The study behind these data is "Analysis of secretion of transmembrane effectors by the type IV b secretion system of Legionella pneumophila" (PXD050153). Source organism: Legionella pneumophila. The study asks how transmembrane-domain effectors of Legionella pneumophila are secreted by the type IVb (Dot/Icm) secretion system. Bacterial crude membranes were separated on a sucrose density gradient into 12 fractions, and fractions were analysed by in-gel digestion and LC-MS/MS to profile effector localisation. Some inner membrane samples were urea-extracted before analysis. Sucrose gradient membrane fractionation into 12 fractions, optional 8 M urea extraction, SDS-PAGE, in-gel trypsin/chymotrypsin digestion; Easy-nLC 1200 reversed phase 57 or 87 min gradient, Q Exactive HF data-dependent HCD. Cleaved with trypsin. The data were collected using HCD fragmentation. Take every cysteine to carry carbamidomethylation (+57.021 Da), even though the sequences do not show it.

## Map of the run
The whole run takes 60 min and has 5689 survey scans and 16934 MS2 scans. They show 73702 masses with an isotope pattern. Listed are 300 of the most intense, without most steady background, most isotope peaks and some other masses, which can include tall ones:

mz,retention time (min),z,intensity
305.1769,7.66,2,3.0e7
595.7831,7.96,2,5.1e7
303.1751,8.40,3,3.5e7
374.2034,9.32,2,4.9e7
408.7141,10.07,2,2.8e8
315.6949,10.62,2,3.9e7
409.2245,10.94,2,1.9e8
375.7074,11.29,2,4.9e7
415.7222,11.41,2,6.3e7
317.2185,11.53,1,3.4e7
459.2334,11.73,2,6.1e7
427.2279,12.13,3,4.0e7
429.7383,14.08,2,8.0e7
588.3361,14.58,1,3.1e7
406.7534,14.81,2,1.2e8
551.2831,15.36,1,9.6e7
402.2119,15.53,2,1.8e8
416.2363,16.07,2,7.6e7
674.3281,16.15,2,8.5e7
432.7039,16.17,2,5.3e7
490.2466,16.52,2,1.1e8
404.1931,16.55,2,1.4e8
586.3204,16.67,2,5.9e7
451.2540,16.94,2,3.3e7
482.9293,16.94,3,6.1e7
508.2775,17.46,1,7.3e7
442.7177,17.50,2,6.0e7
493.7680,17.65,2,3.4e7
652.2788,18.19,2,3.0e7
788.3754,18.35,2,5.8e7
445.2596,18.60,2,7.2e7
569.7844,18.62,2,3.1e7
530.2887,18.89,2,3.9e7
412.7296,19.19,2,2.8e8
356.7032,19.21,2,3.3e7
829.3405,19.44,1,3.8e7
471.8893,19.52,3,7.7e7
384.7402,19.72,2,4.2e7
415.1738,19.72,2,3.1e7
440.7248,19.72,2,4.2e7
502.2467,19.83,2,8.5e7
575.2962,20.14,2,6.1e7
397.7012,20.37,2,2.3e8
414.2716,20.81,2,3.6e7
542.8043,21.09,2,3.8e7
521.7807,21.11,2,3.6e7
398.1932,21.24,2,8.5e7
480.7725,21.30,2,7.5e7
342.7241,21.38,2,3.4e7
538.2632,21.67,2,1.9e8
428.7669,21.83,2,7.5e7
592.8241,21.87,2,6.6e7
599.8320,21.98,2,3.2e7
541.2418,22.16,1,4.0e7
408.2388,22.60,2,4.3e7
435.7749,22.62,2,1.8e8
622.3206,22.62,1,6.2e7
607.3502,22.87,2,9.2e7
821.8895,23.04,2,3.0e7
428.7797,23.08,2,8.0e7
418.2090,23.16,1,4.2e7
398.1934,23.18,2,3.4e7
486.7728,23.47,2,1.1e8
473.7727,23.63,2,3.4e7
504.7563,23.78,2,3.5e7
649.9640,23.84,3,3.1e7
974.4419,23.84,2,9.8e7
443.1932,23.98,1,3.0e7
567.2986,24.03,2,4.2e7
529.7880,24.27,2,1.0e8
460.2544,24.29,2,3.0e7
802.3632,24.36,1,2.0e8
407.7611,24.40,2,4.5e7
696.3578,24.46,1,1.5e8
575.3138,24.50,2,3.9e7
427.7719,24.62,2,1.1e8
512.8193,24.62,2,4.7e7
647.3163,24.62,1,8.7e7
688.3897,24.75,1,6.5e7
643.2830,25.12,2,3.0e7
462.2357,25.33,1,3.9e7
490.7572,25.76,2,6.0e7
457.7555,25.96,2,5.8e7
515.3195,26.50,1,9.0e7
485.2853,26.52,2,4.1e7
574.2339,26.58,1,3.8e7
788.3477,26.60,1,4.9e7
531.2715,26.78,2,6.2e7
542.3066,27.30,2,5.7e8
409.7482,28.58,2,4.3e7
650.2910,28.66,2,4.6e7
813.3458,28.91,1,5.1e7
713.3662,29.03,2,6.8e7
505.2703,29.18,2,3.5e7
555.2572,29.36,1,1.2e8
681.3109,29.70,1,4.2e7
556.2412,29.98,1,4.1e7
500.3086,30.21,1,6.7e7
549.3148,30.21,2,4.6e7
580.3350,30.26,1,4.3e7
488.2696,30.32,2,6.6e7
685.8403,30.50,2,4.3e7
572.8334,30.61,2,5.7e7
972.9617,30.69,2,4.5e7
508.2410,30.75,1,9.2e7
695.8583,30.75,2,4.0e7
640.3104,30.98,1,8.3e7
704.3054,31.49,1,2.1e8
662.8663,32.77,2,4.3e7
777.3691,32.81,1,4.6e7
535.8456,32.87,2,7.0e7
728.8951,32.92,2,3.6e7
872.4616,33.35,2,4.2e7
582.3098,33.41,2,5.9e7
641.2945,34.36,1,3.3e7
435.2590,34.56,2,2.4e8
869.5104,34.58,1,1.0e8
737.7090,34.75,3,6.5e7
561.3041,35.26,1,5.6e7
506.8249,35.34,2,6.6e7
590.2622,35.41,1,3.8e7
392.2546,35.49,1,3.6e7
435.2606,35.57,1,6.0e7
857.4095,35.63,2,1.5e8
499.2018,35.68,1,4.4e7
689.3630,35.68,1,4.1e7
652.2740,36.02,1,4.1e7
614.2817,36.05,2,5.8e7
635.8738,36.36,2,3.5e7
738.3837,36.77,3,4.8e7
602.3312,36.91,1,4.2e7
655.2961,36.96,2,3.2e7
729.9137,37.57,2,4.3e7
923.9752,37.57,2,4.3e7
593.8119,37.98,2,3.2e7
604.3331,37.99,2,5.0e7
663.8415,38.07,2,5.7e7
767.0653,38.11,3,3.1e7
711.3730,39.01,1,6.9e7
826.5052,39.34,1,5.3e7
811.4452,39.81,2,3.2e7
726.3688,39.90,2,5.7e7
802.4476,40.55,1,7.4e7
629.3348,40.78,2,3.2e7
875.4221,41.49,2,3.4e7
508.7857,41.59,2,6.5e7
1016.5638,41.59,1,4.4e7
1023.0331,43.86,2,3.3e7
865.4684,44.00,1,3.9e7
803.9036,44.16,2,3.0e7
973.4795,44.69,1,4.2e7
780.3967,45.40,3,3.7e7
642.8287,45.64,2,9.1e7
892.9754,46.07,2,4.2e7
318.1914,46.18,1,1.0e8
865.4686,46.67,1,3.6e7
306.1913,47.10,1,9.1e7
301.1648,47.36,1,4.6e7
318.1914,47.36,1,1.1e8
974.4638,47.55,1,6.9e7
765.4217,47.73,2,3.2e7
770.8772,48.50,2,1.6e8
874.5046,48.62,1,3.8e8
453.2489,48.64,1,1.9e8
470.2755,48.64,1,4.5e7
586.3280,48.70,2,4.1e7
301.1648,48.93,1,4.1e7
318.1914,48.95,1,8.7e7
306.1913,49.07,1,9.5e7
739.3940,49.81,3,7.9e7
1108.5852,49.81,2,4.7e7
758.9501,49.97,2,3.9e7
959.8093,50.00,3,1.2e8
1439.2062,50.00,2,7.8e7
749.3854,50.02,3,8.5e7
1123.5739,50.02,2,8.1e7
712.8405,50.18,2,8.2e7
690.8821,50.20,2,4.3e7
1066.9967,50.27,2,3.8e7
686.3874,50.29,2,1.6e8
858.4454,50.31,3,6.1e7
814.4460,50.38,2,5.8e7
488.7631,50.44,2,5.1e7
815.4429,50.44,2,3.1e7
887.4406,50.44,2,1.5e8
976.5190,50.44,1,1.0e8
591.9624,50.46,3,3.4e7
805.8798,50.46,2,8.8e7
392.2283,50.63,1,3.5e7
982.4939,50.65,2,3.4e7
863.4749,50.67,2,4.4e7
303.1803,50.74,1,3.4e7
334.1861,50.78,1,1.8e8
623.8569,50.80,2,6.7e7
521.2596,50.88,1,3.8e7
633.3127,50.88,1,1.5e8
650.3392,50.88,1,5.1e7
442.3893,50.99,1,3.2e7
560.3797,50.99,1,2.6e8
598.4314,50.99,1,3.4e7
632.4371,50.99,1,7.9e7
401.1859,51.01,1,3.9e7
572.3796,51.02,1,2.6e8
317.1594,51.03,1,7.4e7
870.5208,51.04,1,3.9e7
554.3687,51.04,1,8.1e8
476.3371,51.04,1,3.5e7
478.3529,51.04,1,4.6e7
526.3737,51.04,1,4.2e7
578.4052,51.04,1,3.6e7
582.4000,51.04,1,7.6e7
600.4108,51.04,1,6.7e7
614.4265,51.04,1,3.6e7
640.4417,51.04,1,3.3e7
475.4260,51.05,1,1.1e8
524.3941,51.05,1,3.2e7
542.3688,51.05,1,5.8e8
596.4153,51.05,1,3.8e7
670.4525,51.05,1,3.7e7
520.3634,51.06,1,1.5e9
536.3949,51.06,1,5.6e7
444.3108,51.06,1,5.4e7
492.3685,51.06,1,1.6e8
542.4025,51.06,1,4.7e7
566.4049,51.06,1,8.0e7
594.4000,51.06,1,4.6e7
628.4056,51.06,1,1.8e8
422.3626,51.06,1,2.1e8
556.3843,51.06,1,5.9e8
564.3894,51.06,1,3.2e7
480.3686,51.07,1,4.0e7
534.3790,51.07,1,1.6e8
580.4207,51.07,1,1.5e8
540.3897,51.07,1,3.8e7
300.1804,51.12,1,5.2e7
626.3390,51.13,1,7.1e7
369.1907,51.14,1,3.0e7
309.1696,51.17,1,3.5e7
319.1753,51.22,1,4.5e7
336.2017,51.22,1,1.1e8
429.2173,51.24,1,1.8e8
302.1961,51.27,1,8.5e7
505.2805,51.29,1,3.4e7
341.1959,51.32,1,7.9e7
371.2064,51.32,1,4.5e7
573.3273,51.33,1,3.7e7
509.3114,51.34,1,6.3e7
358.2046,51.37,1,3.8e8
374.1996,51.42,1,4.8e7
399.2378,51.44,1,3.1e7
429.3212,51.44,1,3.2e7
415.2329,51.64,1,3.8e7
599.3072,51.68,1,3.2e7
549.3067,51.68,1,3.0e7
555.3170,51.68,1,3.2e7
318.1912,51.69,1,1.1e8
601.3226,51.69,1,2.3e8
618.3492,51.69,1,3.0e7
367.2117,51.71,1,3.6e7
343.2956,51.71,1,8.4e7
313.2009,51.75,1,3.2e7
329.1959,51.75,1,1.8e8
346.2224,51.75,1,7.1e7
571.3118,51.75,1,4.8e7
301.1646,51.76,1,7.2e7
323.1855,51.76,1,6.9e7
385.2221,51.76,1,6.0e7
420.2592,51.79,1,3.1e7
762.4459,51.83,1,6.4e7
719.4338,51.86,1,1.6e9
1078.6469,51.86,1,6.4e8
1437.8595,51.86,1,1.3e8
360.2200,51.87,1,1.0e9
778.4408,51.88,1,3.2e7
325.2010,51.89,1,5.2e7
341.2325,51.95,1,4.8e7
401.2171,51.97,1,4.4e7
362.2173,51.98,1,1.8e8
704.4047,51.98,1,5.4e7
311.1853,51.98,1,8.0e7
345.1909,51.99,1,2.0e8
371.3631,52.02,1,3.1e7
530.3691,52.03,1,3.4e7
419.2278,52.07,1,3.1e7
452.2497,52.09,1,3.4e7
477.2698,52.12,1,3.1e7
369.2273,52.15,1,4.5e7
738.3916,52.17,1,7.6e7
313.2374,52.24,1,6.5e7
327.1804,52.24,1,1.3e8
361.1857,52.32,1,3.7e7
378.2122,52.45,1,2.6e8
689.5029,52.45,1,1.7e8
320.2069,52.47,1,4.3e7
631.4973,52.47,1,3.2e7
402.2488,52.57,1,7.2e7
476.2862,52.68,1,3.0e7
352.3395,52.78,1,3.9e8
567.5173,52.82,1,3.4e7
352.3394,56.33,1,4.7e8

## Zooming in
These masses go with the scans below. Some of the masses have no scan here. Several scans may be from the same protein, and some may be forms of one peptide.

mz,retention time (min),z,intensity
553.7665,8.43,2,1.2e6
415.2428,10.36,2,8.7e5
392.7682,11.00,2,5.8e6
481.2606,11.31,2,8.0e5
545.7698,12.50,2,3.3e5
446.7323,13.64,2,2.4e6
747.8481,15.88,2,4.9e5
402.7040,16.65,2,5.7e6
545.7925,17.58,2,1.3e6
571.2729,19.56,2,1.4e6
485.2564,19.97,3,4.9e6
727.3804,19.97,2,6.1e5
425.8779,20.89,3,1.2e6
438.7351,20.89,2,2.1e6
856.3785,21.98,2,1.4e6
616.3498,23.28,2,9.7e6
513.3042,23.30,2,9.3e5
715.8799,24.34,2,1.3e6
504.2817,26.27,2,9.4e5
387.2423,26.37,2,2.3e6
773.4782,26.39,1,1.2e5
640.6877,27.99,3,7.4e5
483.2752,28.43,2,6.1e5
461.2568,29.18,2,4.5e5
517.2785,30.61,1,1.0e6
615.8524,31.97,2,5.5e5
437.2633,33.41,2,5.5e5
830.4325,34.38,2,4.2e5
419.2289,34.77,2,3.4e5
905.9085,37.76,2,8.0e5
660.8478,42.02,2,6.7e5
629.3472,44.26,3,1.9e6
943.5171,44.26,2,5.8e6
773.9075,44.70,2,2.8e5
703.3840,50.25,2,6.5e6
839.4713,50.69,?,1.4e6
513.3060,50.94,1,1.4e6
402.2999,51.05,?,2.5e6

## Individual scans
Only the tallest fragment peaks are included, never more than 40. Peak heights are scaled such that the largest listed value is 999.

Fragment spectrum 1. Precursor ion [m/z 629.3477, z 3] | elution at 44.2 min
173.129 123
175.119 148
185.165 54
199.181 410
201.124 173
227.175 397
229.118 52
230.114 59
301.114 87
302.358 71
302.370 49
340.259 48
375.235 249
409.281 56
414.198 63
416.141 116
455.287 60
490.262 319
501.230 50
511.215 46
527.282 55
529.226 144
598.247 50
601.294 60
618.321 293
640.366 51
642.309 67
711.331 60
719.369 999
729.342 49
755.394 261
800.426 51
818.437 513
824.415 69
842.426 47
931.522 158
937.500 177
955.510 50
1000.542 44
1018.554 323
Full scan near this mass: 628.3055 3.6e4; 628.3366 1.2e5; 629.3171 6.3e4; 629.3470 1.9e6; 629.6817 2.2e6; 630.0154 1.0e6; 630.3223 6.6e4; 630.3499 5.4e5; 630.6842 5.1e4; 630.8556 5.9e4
Annotation:
173.129: internal IS-28
175.119: y1
199.181: a2
201.124: internal IS
227.175: b2
229.118: internal ID
230.114: internal TQ
301.114: internal DGQ
340.259: b3
375.235: y3
414.198: internal IDGQ
416.141: internal DGQD
455.287: b4
490.262: y4
601.294: y5-17
618.321: y5
640.366: b6
719.369: y6
755.394: b7
800.426: y7-18
818.437: y7
931.522: y8
937.500: b9-18
955.510: b9
1000.542: y9-18
1018.554: y9
Possible sequences:
  ILIDGQDISLVTQDSLR: 0.99
Source protein: ABC transporter ATP-binding protein (JBJ86_02285, A0AAN5T0K1)

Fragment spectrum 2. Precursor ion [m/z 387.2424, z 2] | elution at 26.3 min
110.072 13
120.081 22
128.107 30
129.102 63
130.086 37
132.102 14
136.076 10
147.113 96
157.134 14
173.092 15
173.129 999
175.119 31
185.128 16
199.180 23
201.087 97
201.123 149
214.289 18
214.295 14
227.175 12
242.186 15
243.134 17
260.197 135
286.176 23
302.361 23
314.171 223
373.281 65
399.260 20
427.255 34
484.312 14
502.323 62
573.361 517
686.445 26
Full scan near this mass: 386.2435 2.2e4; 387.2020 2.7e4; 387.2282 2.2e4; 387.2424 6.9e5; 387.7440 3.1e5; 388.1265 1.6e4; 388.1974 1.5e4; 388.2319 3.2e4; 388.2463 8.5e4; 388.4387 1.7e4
Annotation:
129.102: y1-18
130.086: y1-17
147.113: y1
157.134: internal LA-28
173.092: internal AE-28
173.129: a2
185.128: internal LA
199.180: internal II-28
201.087: internal AE
201.123: b2
227.175: internal II
242.186: y2-18
243.134: internal EI
260.197: y2
314.171: internal LAE
373.281: y3
427.255: internal LAEI
484.312: y4-18
502.323: y4
573.361: y5
686.445: y6
Possible sequences:
  SLAEIIK: 0.95
Source protein: Type II protein secretion LspD (JBJ86_02065, A0AAN5SZM8)

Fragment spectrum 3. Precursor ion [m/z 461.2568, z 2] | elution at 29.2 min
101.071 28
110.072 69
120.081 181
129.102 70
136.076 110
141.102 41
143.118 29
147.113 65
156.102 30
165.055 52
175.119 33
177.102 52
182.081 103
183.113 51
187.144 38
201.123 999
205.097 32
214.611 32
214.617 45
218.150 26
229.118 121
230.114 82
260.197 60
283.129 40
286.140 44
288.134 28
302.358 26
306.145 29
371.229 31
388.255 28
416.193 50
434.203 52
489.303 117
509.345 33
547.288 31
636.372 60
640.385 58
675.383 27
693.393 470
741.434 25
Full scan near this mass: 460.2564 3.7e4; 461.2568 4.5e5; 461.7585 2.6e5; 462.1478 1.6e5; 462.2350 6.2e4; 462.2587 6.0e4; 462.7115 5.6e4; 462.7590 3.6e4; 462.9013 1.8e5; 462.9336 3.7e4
Annotation:
101.071: imm Q
120.081: imm F
129.102: y1-18
147.113: y1
177.102: internal GF-28
201.123: a2
205.097: internal GF
229.118: b2
230.114: internal TQ
260.197: y2
286.140: b3
288.134: internal GFT-18
306.145: internal GFT
371.229: y3-17
388.255: y3
434.203: internal GFTQ
489.303: y4
636.372: y5
675.383: y6-18
693.393: y6
Possible sequences:
  DLGFTQIK: 0.99
Source protein: 2,4-dienoyl-CoA reductase FadH (fadH, A0A378K7I1)

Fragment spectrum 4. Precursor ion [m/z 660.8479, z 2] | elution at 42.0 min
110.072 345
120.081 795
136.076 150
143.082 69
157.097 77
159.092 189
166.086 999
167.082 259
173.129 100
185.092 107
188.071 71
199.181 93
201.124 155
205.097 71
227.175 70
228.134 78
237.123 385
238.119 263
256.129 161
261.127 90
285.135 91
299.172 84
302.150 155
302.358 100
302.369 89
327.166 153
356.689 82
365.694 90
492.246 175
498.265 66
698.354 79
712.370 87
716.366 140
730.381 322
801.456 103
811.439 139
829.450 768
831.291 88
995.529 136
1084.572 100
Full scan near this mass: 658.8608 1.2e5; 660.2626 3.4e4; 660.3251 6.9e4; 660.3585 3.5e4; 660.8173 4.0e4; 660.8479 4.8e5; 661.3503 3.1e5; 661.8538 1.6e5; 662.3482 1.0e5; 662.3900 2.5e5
Annotation:
120.081: imm F
143.082: internal AA
157.097: internal PS-28
166.086: y1
167.082: internal PS-18
185.092: internal PS
237.123: y2
238.119: internal PSA-18
256.129: internal PSA
327.166: internal PSAA
492.246: y5
712.370: b7-18
730.381: b7
801.456: a8
811.439: b8-18
829.450: b8
995.529: b10-18
1084.572: b11
Possible sequences:
  IPTIGTM[+15.9949]VPSAAF: 0.85
  other: 0.15
Source protein: 2,4-dienoyl-CoA reductase FadH (fadH, A0A378K7I1)

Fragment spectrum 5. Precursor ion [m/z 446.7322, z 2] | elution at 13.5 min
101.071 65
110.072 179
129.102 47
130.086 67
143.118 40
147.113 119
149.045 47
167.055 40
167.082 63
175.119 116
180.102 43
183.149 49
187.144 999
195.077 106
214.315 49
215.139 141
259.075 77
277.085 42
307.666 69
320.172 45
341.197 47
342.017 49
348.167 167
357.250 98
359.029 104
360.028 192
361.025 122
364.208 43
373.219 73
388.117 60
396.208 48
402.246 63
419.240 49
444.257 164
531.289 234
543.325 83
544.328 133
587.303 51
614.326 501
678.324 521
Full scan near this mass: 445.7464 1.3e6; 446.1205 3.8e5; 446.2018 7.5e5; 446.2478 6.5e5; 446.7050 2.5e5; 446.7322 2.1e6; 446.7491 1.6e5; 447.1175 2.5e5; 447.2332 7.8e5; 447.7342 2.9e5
Annotation:
175.119: y1
187.144: a2
215.139: b2
259.075: internal M[+15.9949]E-18
277.085: internal M[+15.9949]E
364.208: y6-64^2+
396.208: y6^2+
402.246: y3
531.289: y4
614.326: y5-64
678.324: y5
Possible sequences:
  TLM[+15.9949]ENIR: 0.99
Source protein: ABC transporter ATP-binding protein (JBJ86_02285, A0AAN5T0K1)

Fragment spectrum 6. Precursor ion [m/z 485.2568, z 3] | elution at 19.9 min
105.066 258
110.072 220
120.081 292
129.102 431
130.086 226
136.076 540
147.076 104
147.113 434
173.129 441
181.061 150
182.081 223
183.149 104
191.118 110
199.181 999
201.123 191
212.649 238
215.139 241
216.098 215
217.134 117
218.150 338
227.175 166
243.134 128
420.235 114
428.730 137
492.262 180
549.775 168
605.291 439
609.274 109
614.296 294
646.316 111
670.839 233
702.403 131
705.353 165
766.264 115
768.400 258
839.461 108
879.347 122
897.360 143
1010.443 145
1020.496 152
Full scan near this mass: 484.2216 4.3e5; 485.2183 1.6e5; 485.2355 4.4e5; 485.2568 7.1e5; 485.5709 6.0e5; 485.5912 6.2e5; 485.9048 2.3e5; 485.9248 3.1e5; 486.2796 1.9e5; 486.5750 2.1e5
Annotation:
110.072: imm H
129.102: y1-18
130.086: y1-17
147.113: y1
199.181: a2
201.123: y2-17
215.139: internal IE-28
218.150: y2
227.175: b2
243.134: internal IE
420.235: y7^2+
492.262: y9^2+
549.775: y10^2+
605.291: y11-18^2+
614.296: y11^2+
670.839: y12^2+
702.403: y6
839.461: y7
1010.443: b9
Possible sequences:
  IIEDGSHEELLAK: 0.99
Source protein: ABC transporter ATP-binding protein (JBJ86_02285, A0AAN5T0K1)

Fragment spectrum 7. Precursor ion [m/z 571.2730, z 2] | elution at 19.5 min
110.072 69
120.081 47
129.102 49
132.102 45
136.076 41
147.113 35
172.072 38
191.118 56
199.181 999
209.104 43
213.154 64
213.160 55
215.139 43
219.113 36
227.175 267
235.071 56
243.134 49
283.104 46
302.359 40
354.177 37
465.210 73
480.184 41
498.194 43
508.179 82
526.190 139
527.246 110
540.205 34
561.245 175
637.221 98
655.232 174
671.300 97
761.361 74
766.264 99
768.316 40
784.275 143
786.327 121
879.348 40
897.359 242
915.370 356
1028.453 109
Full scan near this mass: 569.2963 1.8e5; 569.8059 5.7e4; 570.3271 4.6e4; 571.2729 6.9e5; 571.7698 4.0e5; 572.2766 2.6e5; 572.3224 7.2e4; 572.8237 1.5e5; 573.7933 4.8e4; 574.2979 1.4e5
Annotation:
110.072: imm H
132.102: y1
199.181: a2
227.175: b2
243.134: y2-18
527.246: y4
671.300: y6
768.316: y7-18
786.327: y7
897.359: y8-18
915.370: y8
1028.453: y9
Possible sequences:
  IIEDGSHEEL: 0.99
Source protein: ABC transporter ATP-binding protein (JBJ86_02285, A0AAN5T0K1)

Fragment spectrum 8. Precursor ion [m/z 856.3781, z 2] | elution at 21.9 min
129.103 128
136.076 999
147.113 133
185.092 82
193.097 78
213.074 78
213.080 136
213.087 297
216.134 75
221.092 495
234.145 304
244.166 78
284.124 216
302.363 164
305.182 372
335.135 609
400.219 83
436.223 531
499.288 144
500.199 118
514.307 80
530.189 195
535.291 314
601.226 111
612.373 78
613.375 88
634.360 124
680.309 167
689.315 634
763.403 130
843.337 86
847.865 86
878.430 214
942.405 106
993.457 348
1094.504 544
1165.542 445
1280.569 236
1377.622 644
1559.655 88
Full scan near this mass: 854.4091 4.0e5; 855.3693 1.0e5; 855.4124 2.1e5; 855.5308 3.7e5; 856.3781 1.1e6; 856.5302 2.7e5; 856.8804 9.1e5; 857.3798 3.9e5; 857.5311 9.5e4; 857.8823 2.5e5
Annotation:
129.103: y1-18
136.076: imm Y
147.113: y1
185.092: internal PD-28
193.097: a2
213.087: internal PD
216.134: y2-18
221.092: b2
234.145: y2
284.124: internal PDA
305.182: y3
335.135: b3
436.223: y4
500.199: internal PDATD
530.189: b5-17
535.291: y5
601.226: b6-17
634.360: y6
680.309: y13-18^2+
689.315: y13^2+
763.403: y7
847.865: prec-17^2+
878.430: y8
993.457: y9
1094.504: y10
1165.542: y11
1280.569: y12
1377.622: y13
Possible sequences:
  YGNPDATDDEVVMASK: 0.99
Source protein: ABC transporter ATP-binding protein (JBJ86_02285, A0AAN5T0K1)

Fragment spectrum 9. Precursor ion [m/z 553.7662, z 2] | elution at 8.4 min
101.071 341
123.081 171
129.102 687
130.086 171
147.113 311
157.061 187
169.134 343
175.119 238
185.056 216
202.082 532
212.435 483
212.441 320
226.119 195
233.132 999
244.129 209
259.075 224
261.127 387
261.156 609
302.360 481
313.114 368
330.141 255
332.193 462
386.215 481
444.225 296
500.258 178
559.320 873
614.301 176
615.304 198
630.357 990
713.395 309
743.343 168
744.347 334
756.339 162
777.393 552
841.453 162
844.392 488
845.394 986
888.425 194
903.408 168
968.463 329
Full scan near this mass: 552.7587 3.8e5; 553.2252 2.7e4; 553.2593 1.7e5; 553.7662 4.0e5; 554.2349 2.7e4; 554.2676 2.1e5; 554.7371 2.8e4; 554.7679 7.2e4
Annotation:
101.071: imm Q
129.102: y1-18
130.086: y1-17
147.113: y1
185.056: b2-17
202.082: b2
244.129: y2-17
261.156: y2
313.114: b3-17
330.141: b3
332.193: y3
559.320: y6
630.357: y7
713.395: y8-64
777.393: y8
841.453: y9-64
888.425: y9-17
Possible sequences:
  SNQM[+15.9949]AGGLANK: 0.99
Source protein: ABC transporter ATP-binding protein (JBJ86_02285, A0AAN5T0K1)

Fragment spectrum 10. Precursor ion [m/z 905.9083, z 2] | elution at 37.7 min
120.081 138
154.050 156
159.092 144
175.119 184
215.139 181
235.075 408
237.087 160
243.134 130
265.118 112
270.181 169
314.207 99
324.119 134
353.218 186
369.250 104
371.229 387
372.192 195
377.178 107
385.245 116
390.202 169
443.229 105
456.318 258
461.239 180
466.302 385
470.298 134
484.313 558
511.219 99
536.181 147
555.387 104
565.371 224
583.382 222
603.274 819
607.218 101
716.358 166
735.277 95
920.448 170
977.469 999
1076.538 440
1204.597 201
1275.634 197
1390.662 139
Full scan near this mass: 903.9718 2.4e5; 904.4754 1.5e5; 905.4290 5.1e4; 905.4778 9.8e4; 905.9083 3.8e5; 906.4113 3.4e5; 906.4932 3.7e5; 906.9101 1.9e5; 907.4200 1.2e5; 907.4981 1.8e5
Annotation:
120.081: imm F
159.092: imm W
175.119: y1
235.075: b2
377.178: y3
536.181: b4
603.274: y5
607.218: b5
716.358: y6
735.277: b6
920.448: y8
977.469: y9
1076.538: y10
1204.597: y11
1275.634: y12
1390.662: y13
Possible sequences:
  SM[+15.9949]WDAQVGGFLPESDR: 0.99
Source protein: ABC transporter ATP-binding protein (JBJ86_02285, A0AAN5T0K1)

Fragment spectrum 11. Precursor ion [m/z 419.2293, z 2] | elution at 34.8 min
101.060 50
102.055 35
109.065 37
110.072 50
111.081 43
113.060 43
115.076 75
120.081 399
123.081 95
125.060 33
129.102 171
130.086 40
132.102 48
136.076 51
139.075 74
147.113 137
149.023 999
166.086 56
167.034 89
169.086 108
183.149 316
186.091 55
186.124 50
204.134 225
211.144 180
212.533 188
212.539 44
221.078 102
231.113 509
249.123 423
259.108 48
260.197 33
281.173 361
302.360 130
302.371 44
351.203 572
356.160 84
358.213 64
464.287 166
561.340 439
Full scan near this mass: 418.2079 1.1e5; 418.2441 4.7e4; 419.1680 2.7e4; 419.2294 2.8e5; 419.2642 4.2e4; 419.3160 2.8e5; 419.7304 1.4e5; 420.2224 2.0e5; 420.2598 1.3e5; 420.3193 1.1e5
Annotation:
102.055: a1
120.081: imm F
129.102: y1-18
130.086: y1-17
147.113: y1
183.149: internal PI-28
186.124: y2-18
204.134: y2
211.144: internal PI
249.123: a2
259.108: b2-18
281.173: y5^2+
351.203: y3
356.160: b3-18
358.213: internal FPI
464.287: y4
561.340: y5
Possible sequences:
  EFPIFGK: 0.95
Source protein: 27 kDa outer membrane protein (dsbA_2, A0A128ZWM7)

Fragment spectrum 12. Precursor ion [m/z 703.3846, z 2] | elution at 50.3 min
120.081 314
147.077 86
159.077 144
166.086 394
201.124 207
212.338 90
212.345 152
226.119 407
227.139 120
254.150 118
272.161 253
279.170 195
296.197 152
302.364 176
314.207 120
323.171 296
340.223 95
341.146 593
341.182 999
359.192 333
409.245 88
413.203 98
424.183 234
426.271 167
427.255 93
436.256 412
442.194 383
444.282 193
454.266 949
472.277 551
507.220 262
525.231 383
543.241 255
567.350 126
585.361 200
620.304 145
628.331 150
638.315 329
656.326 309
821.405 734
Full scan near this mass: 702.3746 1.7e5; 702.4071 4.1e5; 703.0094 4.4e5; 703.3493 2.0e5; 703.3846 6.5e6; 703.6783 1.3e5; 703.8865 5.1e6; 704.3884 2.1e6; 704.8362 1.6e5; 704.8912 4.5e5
Annotation:
120.081: imm F
159.077: b2
166.086: y1
201.124: internal IS
226.119: internal PQ
254.150: b3-18
272.161: b3
279.170: y2
296.197: internal ISL-18
314.207: internal ISL
341.146: internal PQD
341.182: b4-18
359.192: b4
442.194: internal PQDT
444.282: a5
454.266: b5-18
472.277: b5
543.241: internal PQDTT
567.350: b6-18
585.361: b6
656.326: internal PQDTTL
821.405: y7
Possible sequences:
  SAISLIPQDTTLF: 0.99
Source protein: ABC transporter ATP-binding protein (JBJ86_02285, A0AAN5T0K1)

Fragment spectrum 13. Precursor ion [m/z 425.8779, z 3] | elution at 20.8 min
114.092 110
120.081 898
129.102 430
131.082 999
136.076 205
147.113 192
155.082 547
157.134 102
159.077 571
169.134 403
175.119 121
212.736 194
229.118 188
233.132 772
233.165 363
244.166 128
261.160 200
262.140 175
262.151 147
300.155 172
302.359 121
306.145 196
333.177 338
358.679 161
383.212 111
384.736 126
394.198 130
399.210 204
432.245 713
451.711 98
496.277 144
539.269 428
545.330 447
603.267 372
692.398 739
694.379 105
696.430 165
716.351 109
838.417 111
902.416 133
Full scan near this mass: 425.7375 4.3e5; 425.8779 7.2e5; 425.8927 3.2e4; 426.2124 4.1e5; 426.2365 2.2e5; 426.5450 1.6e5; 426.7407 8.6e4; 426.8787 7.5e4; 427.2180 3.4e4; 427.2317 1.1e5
Annotation:
175.119: y1
233.132: a2
262.151: y2
358.679: y6^2+
394.198: y7^2+
399.210: y3
451.711: y8^2+
496.277: b5-64
539.269: y5-64
603.267: y5
716.351: y6
838.417: y8-64
902.416: y8
Possible sequences:
  M[+15.9949]IIDALGM[+15.9949]HSR: 0.99
Source protein: ABC transporter ATP-binding protein (JBJ86_02285, A0AAN5T0K1)

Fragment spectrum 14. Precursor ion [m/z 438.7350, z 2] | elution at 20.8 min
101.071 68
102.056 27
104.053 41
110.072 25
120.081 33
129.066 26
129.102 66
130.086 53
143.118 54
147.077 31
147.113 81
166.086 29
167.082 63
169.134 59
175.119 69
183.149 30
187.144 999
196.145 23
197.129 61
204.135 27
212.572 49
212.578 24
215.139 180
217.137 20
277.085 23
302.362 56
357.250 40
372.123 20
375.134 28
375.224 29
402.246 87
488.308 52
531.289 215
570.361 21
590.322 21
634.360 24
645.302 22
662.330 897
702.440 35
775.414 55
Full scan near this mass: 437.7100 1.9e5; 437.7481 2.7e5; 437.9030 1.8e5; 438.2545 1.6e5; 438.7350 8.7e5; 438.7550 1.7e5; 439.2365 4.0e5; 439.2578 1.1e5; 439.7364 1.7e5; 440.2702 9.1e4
Against scan 5, the neutral mass is about 15.99 Da lighter. Shared peaks include that scan's b2, y1, y3 and y4. Shifted by that mass: that scan's y5 to 662.330.
Annotation:
102.056: imm E
104.053: imm M
175.119: y1
187.144: a2
197.129: b2-18
215.139: b2
375.134: internal MEN
402.246: y3
531.289: y4
645.302: y5-17
662.330: y5
775.414: y6
Possible sequences:
  TLMENIR: 0.99
Source protein: ABC transporter ATP-binding protein (JBJ86_02285, A0AAN5T0K1)

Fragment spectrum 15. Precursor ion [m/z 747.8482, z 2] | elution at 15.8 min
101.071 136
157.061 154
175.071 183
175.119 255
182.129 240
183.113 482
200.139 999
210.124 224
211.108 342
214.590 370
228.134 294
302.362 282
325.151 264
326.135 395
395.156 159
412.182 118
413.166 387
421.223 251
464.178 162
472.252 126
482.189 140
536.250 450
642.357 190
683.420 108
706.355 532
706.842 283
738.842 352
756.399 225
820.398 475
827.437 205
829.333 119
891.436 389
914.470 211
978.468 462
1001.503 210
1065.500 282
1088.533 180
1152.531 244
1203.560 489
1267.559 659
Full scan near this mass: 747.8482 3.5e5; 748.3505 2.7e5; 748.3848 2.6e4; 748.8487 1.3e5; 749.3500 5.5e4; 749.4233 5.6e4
Annotation:
101.071: a1
157.061: internal SS-18
175.071: internal SS
175.119: y1
200.139: a2
210.124: b2-18
211.108: b2-17
228.134: b2
325.151: b3-18
326.135: b3-17
412.182: b4-18
413.166: b4-17
421.223: y3
472.252: y4-64
536.250: y4
642.357: y6-64
706.355: y6
738.842: prec-18^2+
756.399: y7-64
820.398: y7
827.437: y8-64
829.333: b9-17
891.436: y8
914.470: y9-64
978.468: y9
1001.503: y10-64
1065.500: y10
1088.533: y11-64
1152.531: y11
1203.560: y12-64
1267.559: y12
Possible sequences:
  QVDSSSANGIDM[+15.9949]VR: 0.99
Source protein: Type II protein secretion LspD (JBJ86_02065, A0AAN5SZM8)

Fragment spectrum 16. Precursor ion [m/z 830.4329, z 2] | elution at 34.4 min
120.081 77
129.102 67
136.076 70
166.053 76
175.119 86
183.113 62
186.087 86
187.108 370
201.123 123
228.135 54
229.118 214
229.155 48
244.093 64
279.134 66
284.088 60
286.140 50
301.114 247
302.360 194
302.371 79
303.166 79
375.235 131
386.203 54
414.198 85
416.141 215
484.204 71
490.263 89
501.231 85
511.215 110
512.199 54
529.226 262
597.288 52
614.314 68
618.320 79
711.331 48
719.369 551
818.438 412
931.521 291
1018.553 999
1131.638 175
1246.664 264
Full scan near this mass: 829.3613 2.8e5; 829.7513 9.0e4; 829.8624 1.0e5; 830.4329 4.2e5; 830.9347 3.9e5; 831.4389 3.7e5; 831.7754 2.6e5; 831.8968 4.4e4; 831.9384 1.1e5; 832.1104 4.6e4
Compared with scan 1, this peptide measures about 226.17 Da lighter. Recurring here: that scan's y1, y3, y4, y5, y6, y7, y8 and y9. Shifted by that mass: that scan's b4 to 229.118 (b2 here), b6 to 414.198 (b4 here), b7 to 529.226 (b5 here).
Annotation:
175.119: y1
186.087: internal GQ
201.123: a2
229.118: b2
244.093: internal QD
286.140: b3
301.114: internal DGQ
375.235: y3
386.203: a4
414.198: b4
416.141: internal DGQD
490.263: y4
501.231: a5
511.215: b5-18
512.199: b5-17
529.226: b5
618.320: y5
711.331: b7-18
719.369: y6
818.438: y7
931.521: y8
1018.553: y9
1131.638: y10
1246.664: y11
Possible sequences:
  IDGQDISLVTQDSLR: 0.99
Source protein: ABC transporter ATP-binding protein (JBJ86_02285, A0AAN5T0K1)

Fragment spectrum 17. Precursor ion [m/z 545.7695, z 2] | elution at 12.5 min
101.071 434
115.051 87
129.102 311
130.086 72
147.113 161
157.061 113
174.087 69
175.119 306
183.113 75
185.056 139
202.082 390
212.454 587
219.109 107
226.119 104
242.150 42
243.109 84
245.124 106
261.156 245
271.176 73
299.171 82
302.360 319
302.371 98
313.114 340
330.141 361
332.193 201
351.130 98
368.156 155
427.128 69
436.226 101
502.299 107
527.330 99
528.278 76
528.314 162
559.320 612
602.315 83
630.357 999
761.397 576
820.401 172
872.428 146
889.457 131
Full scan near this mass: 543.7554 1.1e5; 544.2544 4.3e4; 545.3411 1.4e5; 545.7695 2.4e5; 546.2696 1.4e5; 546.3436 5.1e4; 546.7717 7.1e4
Against scan 9, the neutral mass is about 15.99 Da lighter. The peaks in common include scan 9's b2, b3, y1, y2, y3, y6 and y7. Shifted by that mass: scan 9's y8 to 761.397.
Annotation:
101.071: imm Q
115.051: internal GG
129.102: y1-18
130.086: y1-17
147.113: y1
174.087: a2
185.056: b2-17
202.082: b2
242.150: internal GLA
243.109: internal NQ
261.156: y2
299.171: internal LAN
313.114: b3-17
330.141: b3
332.193: y3
502.299: y5
559.320: y6
630.357: y7
761.397: y8
872.428: y9-17
889.457: y9
Possible sequences:
  SNQMAGGLANK: 0.99
Source protein: ABC transporter ATP-binding protein (JBJ86_02285, A0AAN5T0K1)

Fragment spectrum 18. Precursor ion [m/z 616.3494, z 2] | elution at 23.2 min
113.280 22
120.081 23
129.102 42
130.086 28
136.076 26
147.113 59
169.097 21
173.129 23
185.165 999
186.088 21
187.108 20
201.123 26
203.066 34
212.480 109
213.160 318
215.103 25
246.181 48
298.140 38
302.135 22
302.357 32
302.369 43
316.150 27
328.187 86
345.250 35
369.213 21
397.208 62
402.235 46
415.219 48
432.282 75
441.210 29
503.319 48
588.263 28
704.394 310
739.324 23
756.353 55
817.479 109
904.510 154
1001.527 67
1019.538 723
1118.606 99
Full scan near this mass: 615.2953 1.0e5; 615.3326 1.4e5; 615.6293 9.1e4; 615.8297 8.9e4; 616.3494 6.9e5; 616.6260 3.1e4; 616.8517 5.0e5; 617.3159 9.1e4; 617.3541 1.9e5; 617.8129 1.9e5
Annotation:
129.102: y1-18
130.086: y1-17
147.113: y1
169.097: internal SV-18
173.129: internal SL-28
185.165: a2
186.088: internal NA
187.108: internal SV
201.123: internal SL
203.066: internal DS
213.160: b2
215.103: internal VD
246.181: y2
298.140: internal DSL-18
302.135: internal VDS
316.150: internal DSL
328.187: b3
345.250: y3
397.208: b4-18
415.219: b4
432.282: y4
503.319: y5
704.394: y7
817.479: y8
904.510: y9
1001.527: y10-18
1019.538: y10
1118.606: y11
Possible sequences:
  IVDSLSNASVVK: 0.99
Source protein: ABC transporter ATP-binding protein (JBJ86_02285, A0AAN5T0K1)

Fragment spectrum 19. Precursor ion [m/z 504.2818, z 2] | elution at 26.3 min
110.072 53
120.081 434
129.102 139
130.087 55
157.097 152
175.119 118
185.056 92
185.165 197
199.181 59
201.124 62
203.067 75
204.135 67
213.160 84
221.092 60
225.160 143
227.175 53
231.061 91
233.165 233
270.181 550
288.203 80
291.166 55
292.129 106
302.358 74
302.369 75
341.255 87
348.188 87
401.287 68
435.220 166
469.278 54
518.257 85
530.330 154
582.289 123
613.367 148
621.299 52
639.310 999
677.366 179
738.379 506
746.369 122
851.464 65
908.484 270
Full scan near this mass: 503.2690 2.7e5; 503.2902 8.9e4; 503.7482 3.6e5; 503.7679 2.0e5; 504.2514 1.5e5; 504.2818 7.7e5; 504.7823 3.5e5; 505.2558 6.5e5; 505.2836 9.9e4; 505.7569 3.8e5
Annotation:
120.081: imm F
129.102: a2
130.087: y1-17
157.097: b2
185.165: internal LV-28
204.135: y2
213.160: internal LV
270.181: b3
291.166: y3
292.129: internal GFS
348.188: y4
435.220: y5
582.289: y6
621.299: y7-18
639.310: y7
738.379: y8
851.464: y9
908.484: y10
Possible sequences:
  VGLVGFSGSGK: 0.99
Source protein: ABC transporter ATP-binding protein (JBJ86_02285, A0AAN5T0K1)

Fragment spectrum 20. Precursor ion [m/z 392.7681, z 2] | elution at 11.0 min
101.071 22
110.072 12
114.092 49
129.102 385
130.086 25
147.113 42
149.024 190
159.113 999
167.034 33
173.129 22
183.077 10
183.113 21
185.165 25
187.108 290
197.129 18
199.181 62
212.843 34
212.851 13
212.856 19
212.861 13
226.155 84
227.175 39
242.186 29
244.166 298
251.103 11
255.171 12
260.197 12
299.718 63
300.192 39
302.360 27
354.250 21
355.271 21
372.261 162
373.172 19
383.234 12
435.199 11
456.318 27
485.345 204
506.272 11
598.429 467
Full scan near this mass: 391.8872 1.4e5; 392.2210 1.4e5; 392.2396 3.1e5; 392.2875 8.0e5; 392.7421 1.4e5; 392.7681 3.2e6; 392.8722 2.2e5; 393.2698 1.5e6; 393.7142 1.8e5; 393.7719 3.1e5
Annotation:
129.102: y1-18
130.086: y1-17
147.113: y1
159.113: a2
187.108: b2
199.181: internal II-28
226.155: y2-18
227.175: internal II
242.186: internal IK
244.166: y2
299.718: y5^2+
300.192: b3
354.250: y3-18
355.271: internal IIK
372.261: y3
485.345: y4
598.429: y5
Possible sequences:
  SVIIKPK: 0.99
Source protein: ABC transporter ATP-binding protein (JBJ86_02285, A0AAN5T0K1)

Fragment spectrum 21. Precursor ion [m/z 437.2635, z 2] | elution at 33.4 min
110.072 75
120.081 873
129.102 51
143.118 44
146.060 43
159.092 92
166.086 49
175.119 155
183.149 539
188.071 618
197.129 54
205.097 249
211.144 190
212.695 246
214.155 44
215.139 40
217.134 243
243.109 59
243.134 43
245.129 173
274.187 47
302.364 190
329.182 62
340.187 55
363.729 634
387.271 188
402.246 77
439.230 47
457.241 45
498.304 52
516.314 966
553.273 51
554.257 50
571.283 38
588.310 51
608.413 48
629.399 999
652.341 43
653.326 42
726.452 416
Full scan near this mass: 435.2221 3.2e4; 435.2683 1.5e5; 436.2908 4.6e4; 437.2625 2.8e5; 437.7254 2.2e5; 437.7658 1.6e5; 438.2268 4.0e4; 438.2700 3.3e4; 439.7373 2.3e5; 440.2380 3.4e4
Annotation:
120.081: imm F
175.119: y1
183.149: internal PI-28
211.144: internal PI
215.139: internal IE-28
217.134: a2
243.134: internal IE
245.129: b2
274.187: y2
340.187: internal PIE
363.729: y6^2+
387.271: y3
498.304: y4-18
516.314: y4
629.399: y5
726.452: y6
Possible sequences:
  FPIEIVR: 0.99
Source protein: 2,4-dienoyl-CoA reductase FadH (fadH, A0A378K7I1)

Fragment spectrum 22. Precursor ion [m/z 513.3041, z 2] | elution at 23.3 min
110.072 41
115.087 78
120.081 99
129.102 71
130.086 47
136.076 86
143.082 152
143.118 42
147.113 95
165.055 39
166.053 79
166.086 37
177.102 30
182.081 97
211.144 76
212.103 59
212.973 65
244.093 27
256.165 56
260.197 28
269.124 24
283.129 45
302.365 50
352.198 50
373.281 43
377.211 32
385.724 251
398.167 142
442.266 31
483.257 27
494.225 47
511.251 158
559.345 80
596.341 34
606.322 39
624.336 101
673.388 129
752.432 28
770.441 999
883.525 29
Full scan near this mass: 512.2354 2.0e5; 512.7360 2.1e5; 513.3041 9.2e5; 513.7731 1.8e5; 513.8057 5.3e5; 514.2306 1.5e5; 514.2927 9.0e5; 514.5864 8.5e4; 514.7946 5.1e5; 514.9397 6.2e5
Annotation:
115.087: a2
129.102: y1-18
130.086: y1-17
143.082: b2
147.113: y1
211.144: internal IP
212.103: internal PN
256.165: b3
260.197: y2
269.124: internal PNG
373.281: y3
377.211: y7-17^2+
385.724: y7^2+
398.167: internal PNGE
442.266: y8^2+
511.251: internal PNGEI
559.345: y5
624.336: internal PNGEII
673.388: y6
752.432: y7-18
770.441: y7
883.525: y8
Possible sequences:
  AAIPNGEIIK: 0.99
Source protein: Type II protein secretion LspD (JBJ86_02065, A0AAN5SZM8)

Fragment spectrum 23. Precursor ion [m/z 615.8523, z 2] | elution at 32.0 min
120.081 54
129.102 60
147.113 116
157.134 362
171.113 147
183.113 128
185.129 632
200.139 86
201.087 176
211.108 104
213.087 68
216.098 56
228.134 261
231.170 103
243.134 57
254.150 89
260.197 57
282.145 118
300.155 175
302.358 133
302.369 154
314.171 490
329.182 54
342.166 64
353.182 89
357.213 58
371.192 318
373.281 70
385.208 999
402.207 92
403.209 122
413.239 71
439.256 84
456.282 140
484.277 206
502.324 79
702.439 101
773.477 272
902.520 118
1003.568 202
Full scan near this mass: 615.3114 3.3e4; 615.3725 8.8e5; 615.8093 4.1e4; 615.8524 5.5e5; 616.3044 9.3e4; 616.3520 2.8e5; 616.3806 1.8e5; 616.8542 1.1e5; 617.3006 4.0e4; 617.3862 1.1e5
Annotation:
129.102: y1-18
147.113: y1
200.139: a2
211.108: b2-17
228.134: b2
260.197: y2
329.182: b3
373.281: y3
502.324: y4
702.439: y6
773.477: y7
902.520: y8
1003.568: y9
Possible sequences:
  LNTEATVELLK: 0.99
Source protein: 2,4-dienoyl-CoA reductase FadH (fadH, A0A378K7I1)

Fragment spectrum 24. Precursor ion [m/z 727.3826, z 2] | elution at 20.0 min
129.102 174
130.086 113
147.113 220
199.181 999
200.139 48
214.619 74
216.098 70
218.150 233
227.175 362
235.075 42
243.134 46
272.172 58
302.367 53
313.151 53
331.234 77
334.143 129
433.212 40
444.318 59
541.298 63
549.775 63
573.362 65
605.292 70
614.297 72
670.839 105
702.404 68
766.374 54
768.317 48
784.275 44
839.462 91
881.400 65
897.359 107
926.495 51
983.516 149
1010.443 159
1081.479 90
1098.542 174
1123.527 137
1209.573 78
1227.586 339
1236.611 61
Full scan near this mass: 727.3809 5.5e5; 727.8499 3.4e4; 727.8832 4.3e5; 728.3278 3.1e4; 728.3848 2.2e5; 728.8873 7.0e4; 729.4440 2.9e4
Same neutral mass as scan 6, at another charge and at about the same time. Recurring here: that scan's b9, y1, y2, y6, y7, y10^2+, y11^2+ and y12^2+.
Annotation:
129.102: y1-18
130.086: y1-17
147.113: y1
199.181: a2
200.139: y2-18
218.150: y2
227.175: b2
243.134: internal IE
331.234: y3
444.318: y4
549.775: y10^2+
573.362: y5
605.292: y11-18^2+
614.297: y11^2+
670.839: y12^2+
702.404: y6
839.462: y7
881.400: b8
926.495: y8
983.516: y9
1010.443: b9
1098.542: y10
1123.527: b10
1209.573: y11-18
1227.586: y11
1236.611: b11
Possible sequences:
  IIEDGSHEELLAK: 0.99
Source protein: ABC transporter ATP-binding protein (JBJ86_02285, A0AAN5T0K1)

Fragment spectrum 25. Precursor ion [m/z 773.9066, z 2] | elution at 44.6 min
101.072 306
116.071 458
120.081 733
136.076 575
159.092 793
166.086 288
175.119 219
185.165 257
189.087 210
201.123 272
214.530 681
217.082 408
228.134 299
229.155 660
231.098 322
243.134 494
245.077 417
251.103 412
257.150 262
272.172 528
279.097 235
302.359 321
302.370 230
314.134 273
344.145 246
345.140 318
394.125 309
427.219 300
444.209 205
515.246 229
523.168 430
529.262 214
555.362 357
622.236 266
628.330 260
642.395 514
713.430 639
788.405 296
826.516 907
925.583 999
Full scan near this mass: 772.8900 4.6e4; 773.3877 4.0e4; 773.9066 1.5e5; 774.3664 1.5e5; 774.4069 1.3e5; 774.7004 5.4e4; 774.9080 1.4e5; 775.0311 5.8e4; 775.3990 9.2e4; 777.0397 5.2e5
Annotation:
136.076: imm Y
175.119: y1
251.103: a2
272.172: y2
279.097: b2
344.145: internal DEV
394.125: b3
523.168: b4
555.362: y5
622.236: b5
642.395: y6
713.430: y7
826.516: y8
925.583: y9
Possible sequences:
  DYDEVVLASGIIPR: 0.90
Source protein: 2,4-dienoyl-CoA reductase FadH (fadH, A0A378K7I1)

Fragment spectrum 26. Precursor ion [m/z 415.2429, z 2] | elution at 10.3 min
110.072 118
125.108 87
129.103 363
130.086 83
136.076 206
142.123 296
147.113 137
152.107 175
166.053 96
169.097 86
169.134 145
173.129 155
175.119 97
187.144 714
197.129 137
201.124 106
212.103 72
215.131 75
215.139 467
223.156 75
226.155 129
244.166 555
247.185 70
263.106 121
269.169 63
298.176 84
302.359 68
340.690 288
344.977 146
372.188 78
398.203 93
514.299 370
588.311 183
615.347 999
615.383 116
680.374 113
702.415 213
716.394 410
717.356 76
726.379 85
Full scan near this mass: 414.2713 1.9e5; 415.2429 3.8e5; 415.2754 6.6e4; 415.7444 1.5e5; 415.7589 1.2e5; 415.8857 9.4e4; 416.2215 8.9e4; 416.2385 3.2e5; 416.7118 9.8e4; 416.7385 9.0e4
Annotation:
129.103: y1-18
130.086: y1-17
147.113: y1
173.129: internal TV-28
187.144: a2
197.129: b2-18
201.124: internal TV
212.103: internal NP
215.139: b2
226.155: y2-18
244.166: y2
298.176: b3-18
372.188: internal TVGN
398.203: y4-17
514.299: y5
615.347: y6
716.394: y7
Possible sequences:
  LTTVGNPK: 0.95
Source protein: 27 kDa outer membrane protein (dsbA_2, A0A128ZWM7)

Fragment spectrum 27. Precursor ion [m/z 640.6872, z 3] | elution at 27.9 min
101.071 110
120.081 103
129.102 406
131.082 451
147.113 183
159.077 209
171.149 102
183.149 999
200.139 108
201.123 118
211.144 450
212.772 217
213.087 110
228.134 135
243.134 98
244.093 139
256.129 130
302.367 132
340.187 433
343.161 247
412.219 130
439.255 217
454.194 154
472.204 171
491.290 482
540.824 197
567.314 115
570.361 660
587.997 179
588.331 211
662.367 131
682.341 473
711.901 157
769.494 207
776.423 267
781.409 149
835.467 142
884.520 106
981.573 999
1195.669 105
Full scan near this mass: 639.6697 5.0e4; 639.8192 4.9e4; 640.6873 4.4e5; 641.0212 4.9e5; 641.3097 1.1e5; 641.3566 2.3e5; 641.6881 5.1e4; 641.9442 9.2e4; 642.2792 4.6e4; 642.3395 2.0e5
Annotation:
101.071: imm Q
129.102: y1-18
131.082: a2
147.113: y1
159.077: b2
183.149: internal PI-28
200.139: internal AK
211.144: internal PI
213.087: internal PD
228.134: a3
243.134: internal IE
244.093: internal QD
256.129: b3
340.187: internal PIE
343.161: internal VQD
412.219: internal PDAK
439.255: internal PIEV
472.204: internal EVQD
491.290: y9^2+
540.824: y10^2+
567.314: internal PIEVQ
570.361: y5
587.997: y16^3+
588.331: y16^3+ M+1
662.367: y12^2+
682.341: internal PIEVQD
711.901: y13^2+
769.494: y7
776.423: y14^2+
884.520: y8
981.573: y9
1195.669: y11
Possible sequences:
  SAPIEVQDVPDAKPLNVK: 0.99
Source protein: ABC transporter ATP-binding protein (JBJ86_02285, A0AAN5T0K1)

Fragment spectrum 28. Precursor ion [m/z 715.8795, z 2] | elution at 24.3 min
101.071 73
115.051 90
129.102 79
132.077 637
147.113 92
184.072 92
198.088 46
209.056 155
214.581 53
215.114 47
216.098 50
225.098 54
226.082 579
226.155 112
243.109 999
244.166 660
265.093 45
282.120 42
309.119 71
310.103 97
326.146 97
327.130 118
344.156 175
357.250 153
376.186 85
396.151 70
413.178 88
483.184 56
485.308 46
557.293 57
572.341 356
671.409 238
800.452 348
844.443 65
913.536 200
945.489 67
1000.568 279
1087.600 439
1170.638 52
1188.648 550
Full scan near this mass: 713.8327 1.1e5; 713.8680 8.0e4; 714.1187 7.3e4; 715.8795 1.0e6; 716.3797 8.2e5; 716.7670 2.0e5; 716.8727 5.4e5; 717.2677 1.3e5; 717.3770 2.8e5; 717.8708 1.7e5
Annotation:
101.071: imm Q
129.102: y1-18
147.113: y1
198.088: internal SQ-18
215.114: a2
216.098: internal SQ
225.098: b2-18
226.082: b2-17
226.155: y2-18
243.109: b2
244.166: y2
326.146: b3-18
327.130: b3-17
344.156: b3
357.250: y3
413.178: b4-18
485.308: y4
572.341: y5
671.409: y6
800.452: y7
913.536: y8
1000.568: y9
1087.600: y10
1170.638: y11-18
1188.648: y11
Possible sequences:
  NQTSSLEVSQLPK: 0.99
Source protein: Type II protein secretion LspD (JBJ86_02065, A0AAN5SZM8)

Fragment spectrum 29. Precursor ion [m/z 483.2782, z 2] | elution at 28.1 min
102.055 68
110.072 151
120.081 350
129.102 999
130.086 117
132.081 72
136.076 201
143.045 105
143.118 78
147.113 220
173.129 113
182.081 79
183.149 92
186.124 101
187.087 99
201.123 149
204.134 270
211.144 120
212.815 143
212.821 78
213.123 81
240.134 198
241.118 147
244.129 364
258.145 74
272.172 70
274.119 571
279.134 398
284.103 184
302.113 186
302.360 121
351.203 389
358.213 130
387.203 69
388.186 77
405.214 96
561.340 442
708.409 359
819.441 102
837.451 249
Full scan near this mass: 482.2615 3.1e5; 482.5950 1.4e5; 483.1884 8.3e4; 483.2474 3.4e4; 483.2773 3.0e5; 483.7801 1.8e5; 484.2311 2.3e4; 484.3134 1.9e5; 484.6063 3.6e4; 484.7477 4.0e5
Compared with scan 11, the neutral mass is about 128.10 Da heavier. Recurring here: scan 11's y1, y2, y3 and y5.
Annotation:
102.055: imm E
120.081: imm F
129.102: y1-18
130.086: y1-17
147.113: y1
186.124: y2-18
204.134: y2
240.134: b2-18
241.118: b2-17
258.145: b2
351.203: y3
358.213: internal FPI
387.203: b3-18
388.186: b3-17
405.214: b3
561.340: y5
708.409: y6
819.441: b7
837.451: y7
Possible sequences:
  KEFPIFGK: 0.99
Source protein: 27 kDa outer membrane protein (dsbA_2, A0A128ZWM7)

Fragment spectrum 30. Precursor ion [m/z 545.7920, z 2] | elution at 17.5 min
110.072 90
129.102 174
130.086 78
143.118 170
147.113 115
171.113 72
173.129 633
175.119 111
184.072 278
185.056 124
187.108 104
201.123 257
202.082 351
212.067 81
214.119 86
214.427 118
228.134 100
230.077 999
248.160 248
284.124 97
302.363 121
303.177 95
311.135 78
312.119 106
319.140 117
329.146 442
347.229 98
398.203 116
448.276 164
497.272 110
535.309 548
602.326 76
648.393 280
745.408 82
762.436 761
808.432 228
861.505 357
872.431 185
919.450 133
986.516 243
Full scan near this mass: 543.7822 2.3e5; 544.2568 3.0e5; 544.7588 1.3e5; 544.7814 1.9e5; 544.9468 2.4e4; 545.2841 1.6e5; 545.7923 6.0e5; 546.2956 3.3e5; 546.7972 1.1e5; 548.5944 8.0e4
Annotation:
129.102: y1-18
130.086: y1-17
147.113: y1
173.129: internal IS-28
201.123: internal IS
202.082: a2
212.067: b2-18
214.119: internal VN
228.134: internal NI
230.077: b2
248.160: y2
311.135: b3-18
312.119: b3-17
329.146: b3
347.229: y3
448.276: y4
535.309: y5
648.393: y6
745.408: y7-17
762.436: y7
861.505: y8
Possible sequences:
  NDVNISTVTK: 0.99
Source protein: Type II protein secretion LspD (JBJ86_02065, A0AAN5SZM8)

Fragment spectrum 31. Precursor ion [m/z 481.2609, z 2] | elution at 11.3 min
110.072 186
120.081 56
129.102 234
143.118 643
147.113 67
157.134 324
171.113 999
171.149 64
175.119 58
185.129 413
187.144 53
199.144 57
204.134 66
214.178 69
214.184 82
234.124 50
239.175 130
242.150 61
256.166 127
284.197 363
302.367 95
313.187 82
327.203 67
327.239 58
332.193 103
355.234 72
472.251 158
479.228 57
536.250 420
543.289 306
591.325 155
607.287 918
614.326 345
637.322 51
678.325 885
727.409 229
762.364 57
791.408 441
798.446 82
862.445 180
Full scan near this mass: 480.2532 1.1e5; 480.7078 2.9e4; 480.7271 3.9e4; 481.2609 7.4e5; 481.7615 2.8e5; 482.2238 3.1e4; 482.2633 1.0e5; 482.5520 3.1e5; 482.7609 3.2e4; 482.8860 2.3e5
Annotation:
129.102: y1-18
143.118: a2
147.113: y1
157.134: internal AL-28
171.113: b2
185.129: internal AL
204.134: y2
256.166: internal ALA
284.197: b3
313.187: internal LAAG
327.203: internal ALAA
327.239: a4
332.193: y3
355.234: b4
472.251: prec-18^2+
479.228: y4
536.250: y5
543.289: y6-64
607.287: y6
614.326: y7-64
678.325: y7
727.409: y8-64
791.408: y8
798.446: y9-64
862.445: y9
Possible sequences:
  VALAAGM[+15.9949]QGK: 0.99
Source protein: 27 kDa outer membrane protein (dsbA_2, A0A128ZWM7)

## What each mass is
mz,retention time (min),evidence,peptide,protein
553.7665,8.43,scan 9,SNQM[+15.9949]AGGLANK,ABC transporter ATP-binding protein (A0AAN5T0K1)
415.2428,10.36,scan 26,LTTVGNPK,27 kDa outer membrane protein (A0A128ZWM7)
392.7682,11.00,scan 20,SVIIKPK,ABC transporter ATP-binding protein (A0AAN5T0K1)
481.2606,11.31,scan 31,VALAAGM[+15.9949]QGK,27 kDa outer membrane protein (A0A128ZWM7)
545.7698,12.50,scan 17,SNQMAGGLANK,ABC transporter ATP-binding protein (A0AAN5T0K1)
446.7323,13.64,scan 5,TLM[+15.9949]ENIR,ABC transporter ATP-binding protein (A0AAN5T0K1)
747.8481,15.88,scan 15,QVDSSSANGIDM[+15.9949]VR,Type II protein secretion LspD (A0AAN5SZM8)
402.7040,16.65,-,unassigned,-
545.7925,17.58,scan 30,NDVNISTVTK,Type II protein secretion LspD (A0AAN5SZM8)
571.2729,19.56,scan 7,IIEDGSHEEL,ABC transporter ATP-binding protein (A0AAN5T0K1)
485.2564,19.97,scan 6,IIEDGSHEELLAK,ABC transporter ATP-binding protein (A0AAN5T0K1)
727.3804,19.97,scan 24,IIEDGSHEELLAK,ABC transporter ATP-binding protein (A0AAN5T0K1)
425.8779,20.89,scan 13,M[+15.9949]IIDALGM[+15.9949]HSR,ABC transporter ATP-binding protein (A0AAN5T0K1)
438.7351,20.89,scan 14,TLMENIR,ABC transporter ATP-binding protein (A0AAN5T0K1)
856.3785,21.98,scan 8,YGNPDATDDEVVMASK,ABC transporter ATP-binding protein (A0AAN5T0K1)
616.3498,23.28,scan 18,IVDSLSNASVVK,ABC transporter ATP-binding protein (A0AAN5T0K1)
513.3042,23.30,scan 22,AAIPNGEIIK,Type II protein secretion LspD (A0AAN5SZM8)
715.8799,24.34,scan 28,NQTSSLEVSQLPK,Type II protein secretion LspD (A0AAN5SZM8)
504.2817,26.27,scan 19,VGLVGFSGSGK,ABC transporter ATP-binding protein (A0AAN5T0K1)
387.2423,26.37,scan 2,SLAEIIK,Type II protein secretion LspD (A0AAN5SZM8)
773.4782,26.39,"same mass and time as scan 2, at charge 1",SLAEIIK,Type II protein secretion LspD (A0AAN5SZM8)
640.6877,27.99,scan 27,SAPIEVQDVPDAKPLNVK,ABC transporter ATP-binding protein (A0AAN5T0K1)
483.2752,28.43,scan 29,KEFPIFGK,27 kDa outer membrane protein (A0A128ZWM7)
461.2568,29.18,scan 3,DLGFTQIK,fadH
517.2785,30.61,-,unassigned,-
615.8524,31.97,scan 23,LNTEATVELLK,fadH
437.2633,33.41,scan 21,FPIEIVR,fadH
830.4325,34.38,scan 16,IDGQDISLVTQDSLR,ABC transporter ATP-binding protein (A0AAN5T0K1)
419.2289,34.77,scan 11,EFPIFGK,27 kDa outer membrane protein (A0A128ZWM7)
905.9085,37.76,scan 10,SM[+15.9949]WDAQVGGFLPESDR,ABC transporter ATP-binding protein (A0AAN5T0K1)
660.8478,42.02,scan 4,IPTIGTM[+15.9949]VPSAAF,fadH
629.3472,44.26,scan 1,ILIDGQDISLVTQDSLR,ABC transporter ATP-binding protein (A0AAN5T0K1)
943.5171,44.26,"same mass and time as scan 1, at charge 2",ILIDGQDISLVTQDSLR,ABC transporter ATP-binding protein (A0AAN5T0K1)
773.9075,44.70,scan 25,DYDEVVLASGIIPR,fadH
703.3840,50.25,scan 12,SAISLIPQDTTLF,ABC transporter ATP-binding protein (A0AAN5T0K1)
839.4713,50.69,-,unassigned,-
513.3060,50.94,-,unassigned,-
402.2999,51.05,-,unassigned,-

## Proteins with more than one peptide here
- Scans 1, 5, 6, 7, 8, 9, 10, 12, 13, 14, 16, 17, 18, 19, 20, 24 and 27: 14 peptides of ABC transporter ATP-binding protein (JBJ86_02285, A0AAN5T0K1). These scans cover residues 58-68, 129-139, 219-230, 335-352, 376-382, 385-395, 413-442, 445-467, 568-580 and 586-601 of its 608 residues.
- Scans 2, 15, 22, 28 and 30: 5 peptides of Type II protein secretion LspD (JBJ86_02065, A0AAN5SZM8). These scans cover residues 20-29, 108-120, 194-203 and 279-299 of its 791 residues.
- Scans 3, 4, 21, 23 and 25: 5 peptides of 2,4-dienoyl-CoA reductase FadH (fadH, A0A378K7I1). These scans cover residues 18-25, 201-207, 264-276 and 452-476 of its 674 residues.
- Scans 11, 26, 29 and 31: 4 peptides of 27 kDa outer membrane protein (dsbA_2, A0A128ZWM7). These scans cover residues 89-96, 134-141 and 149-158 of its 261 residues.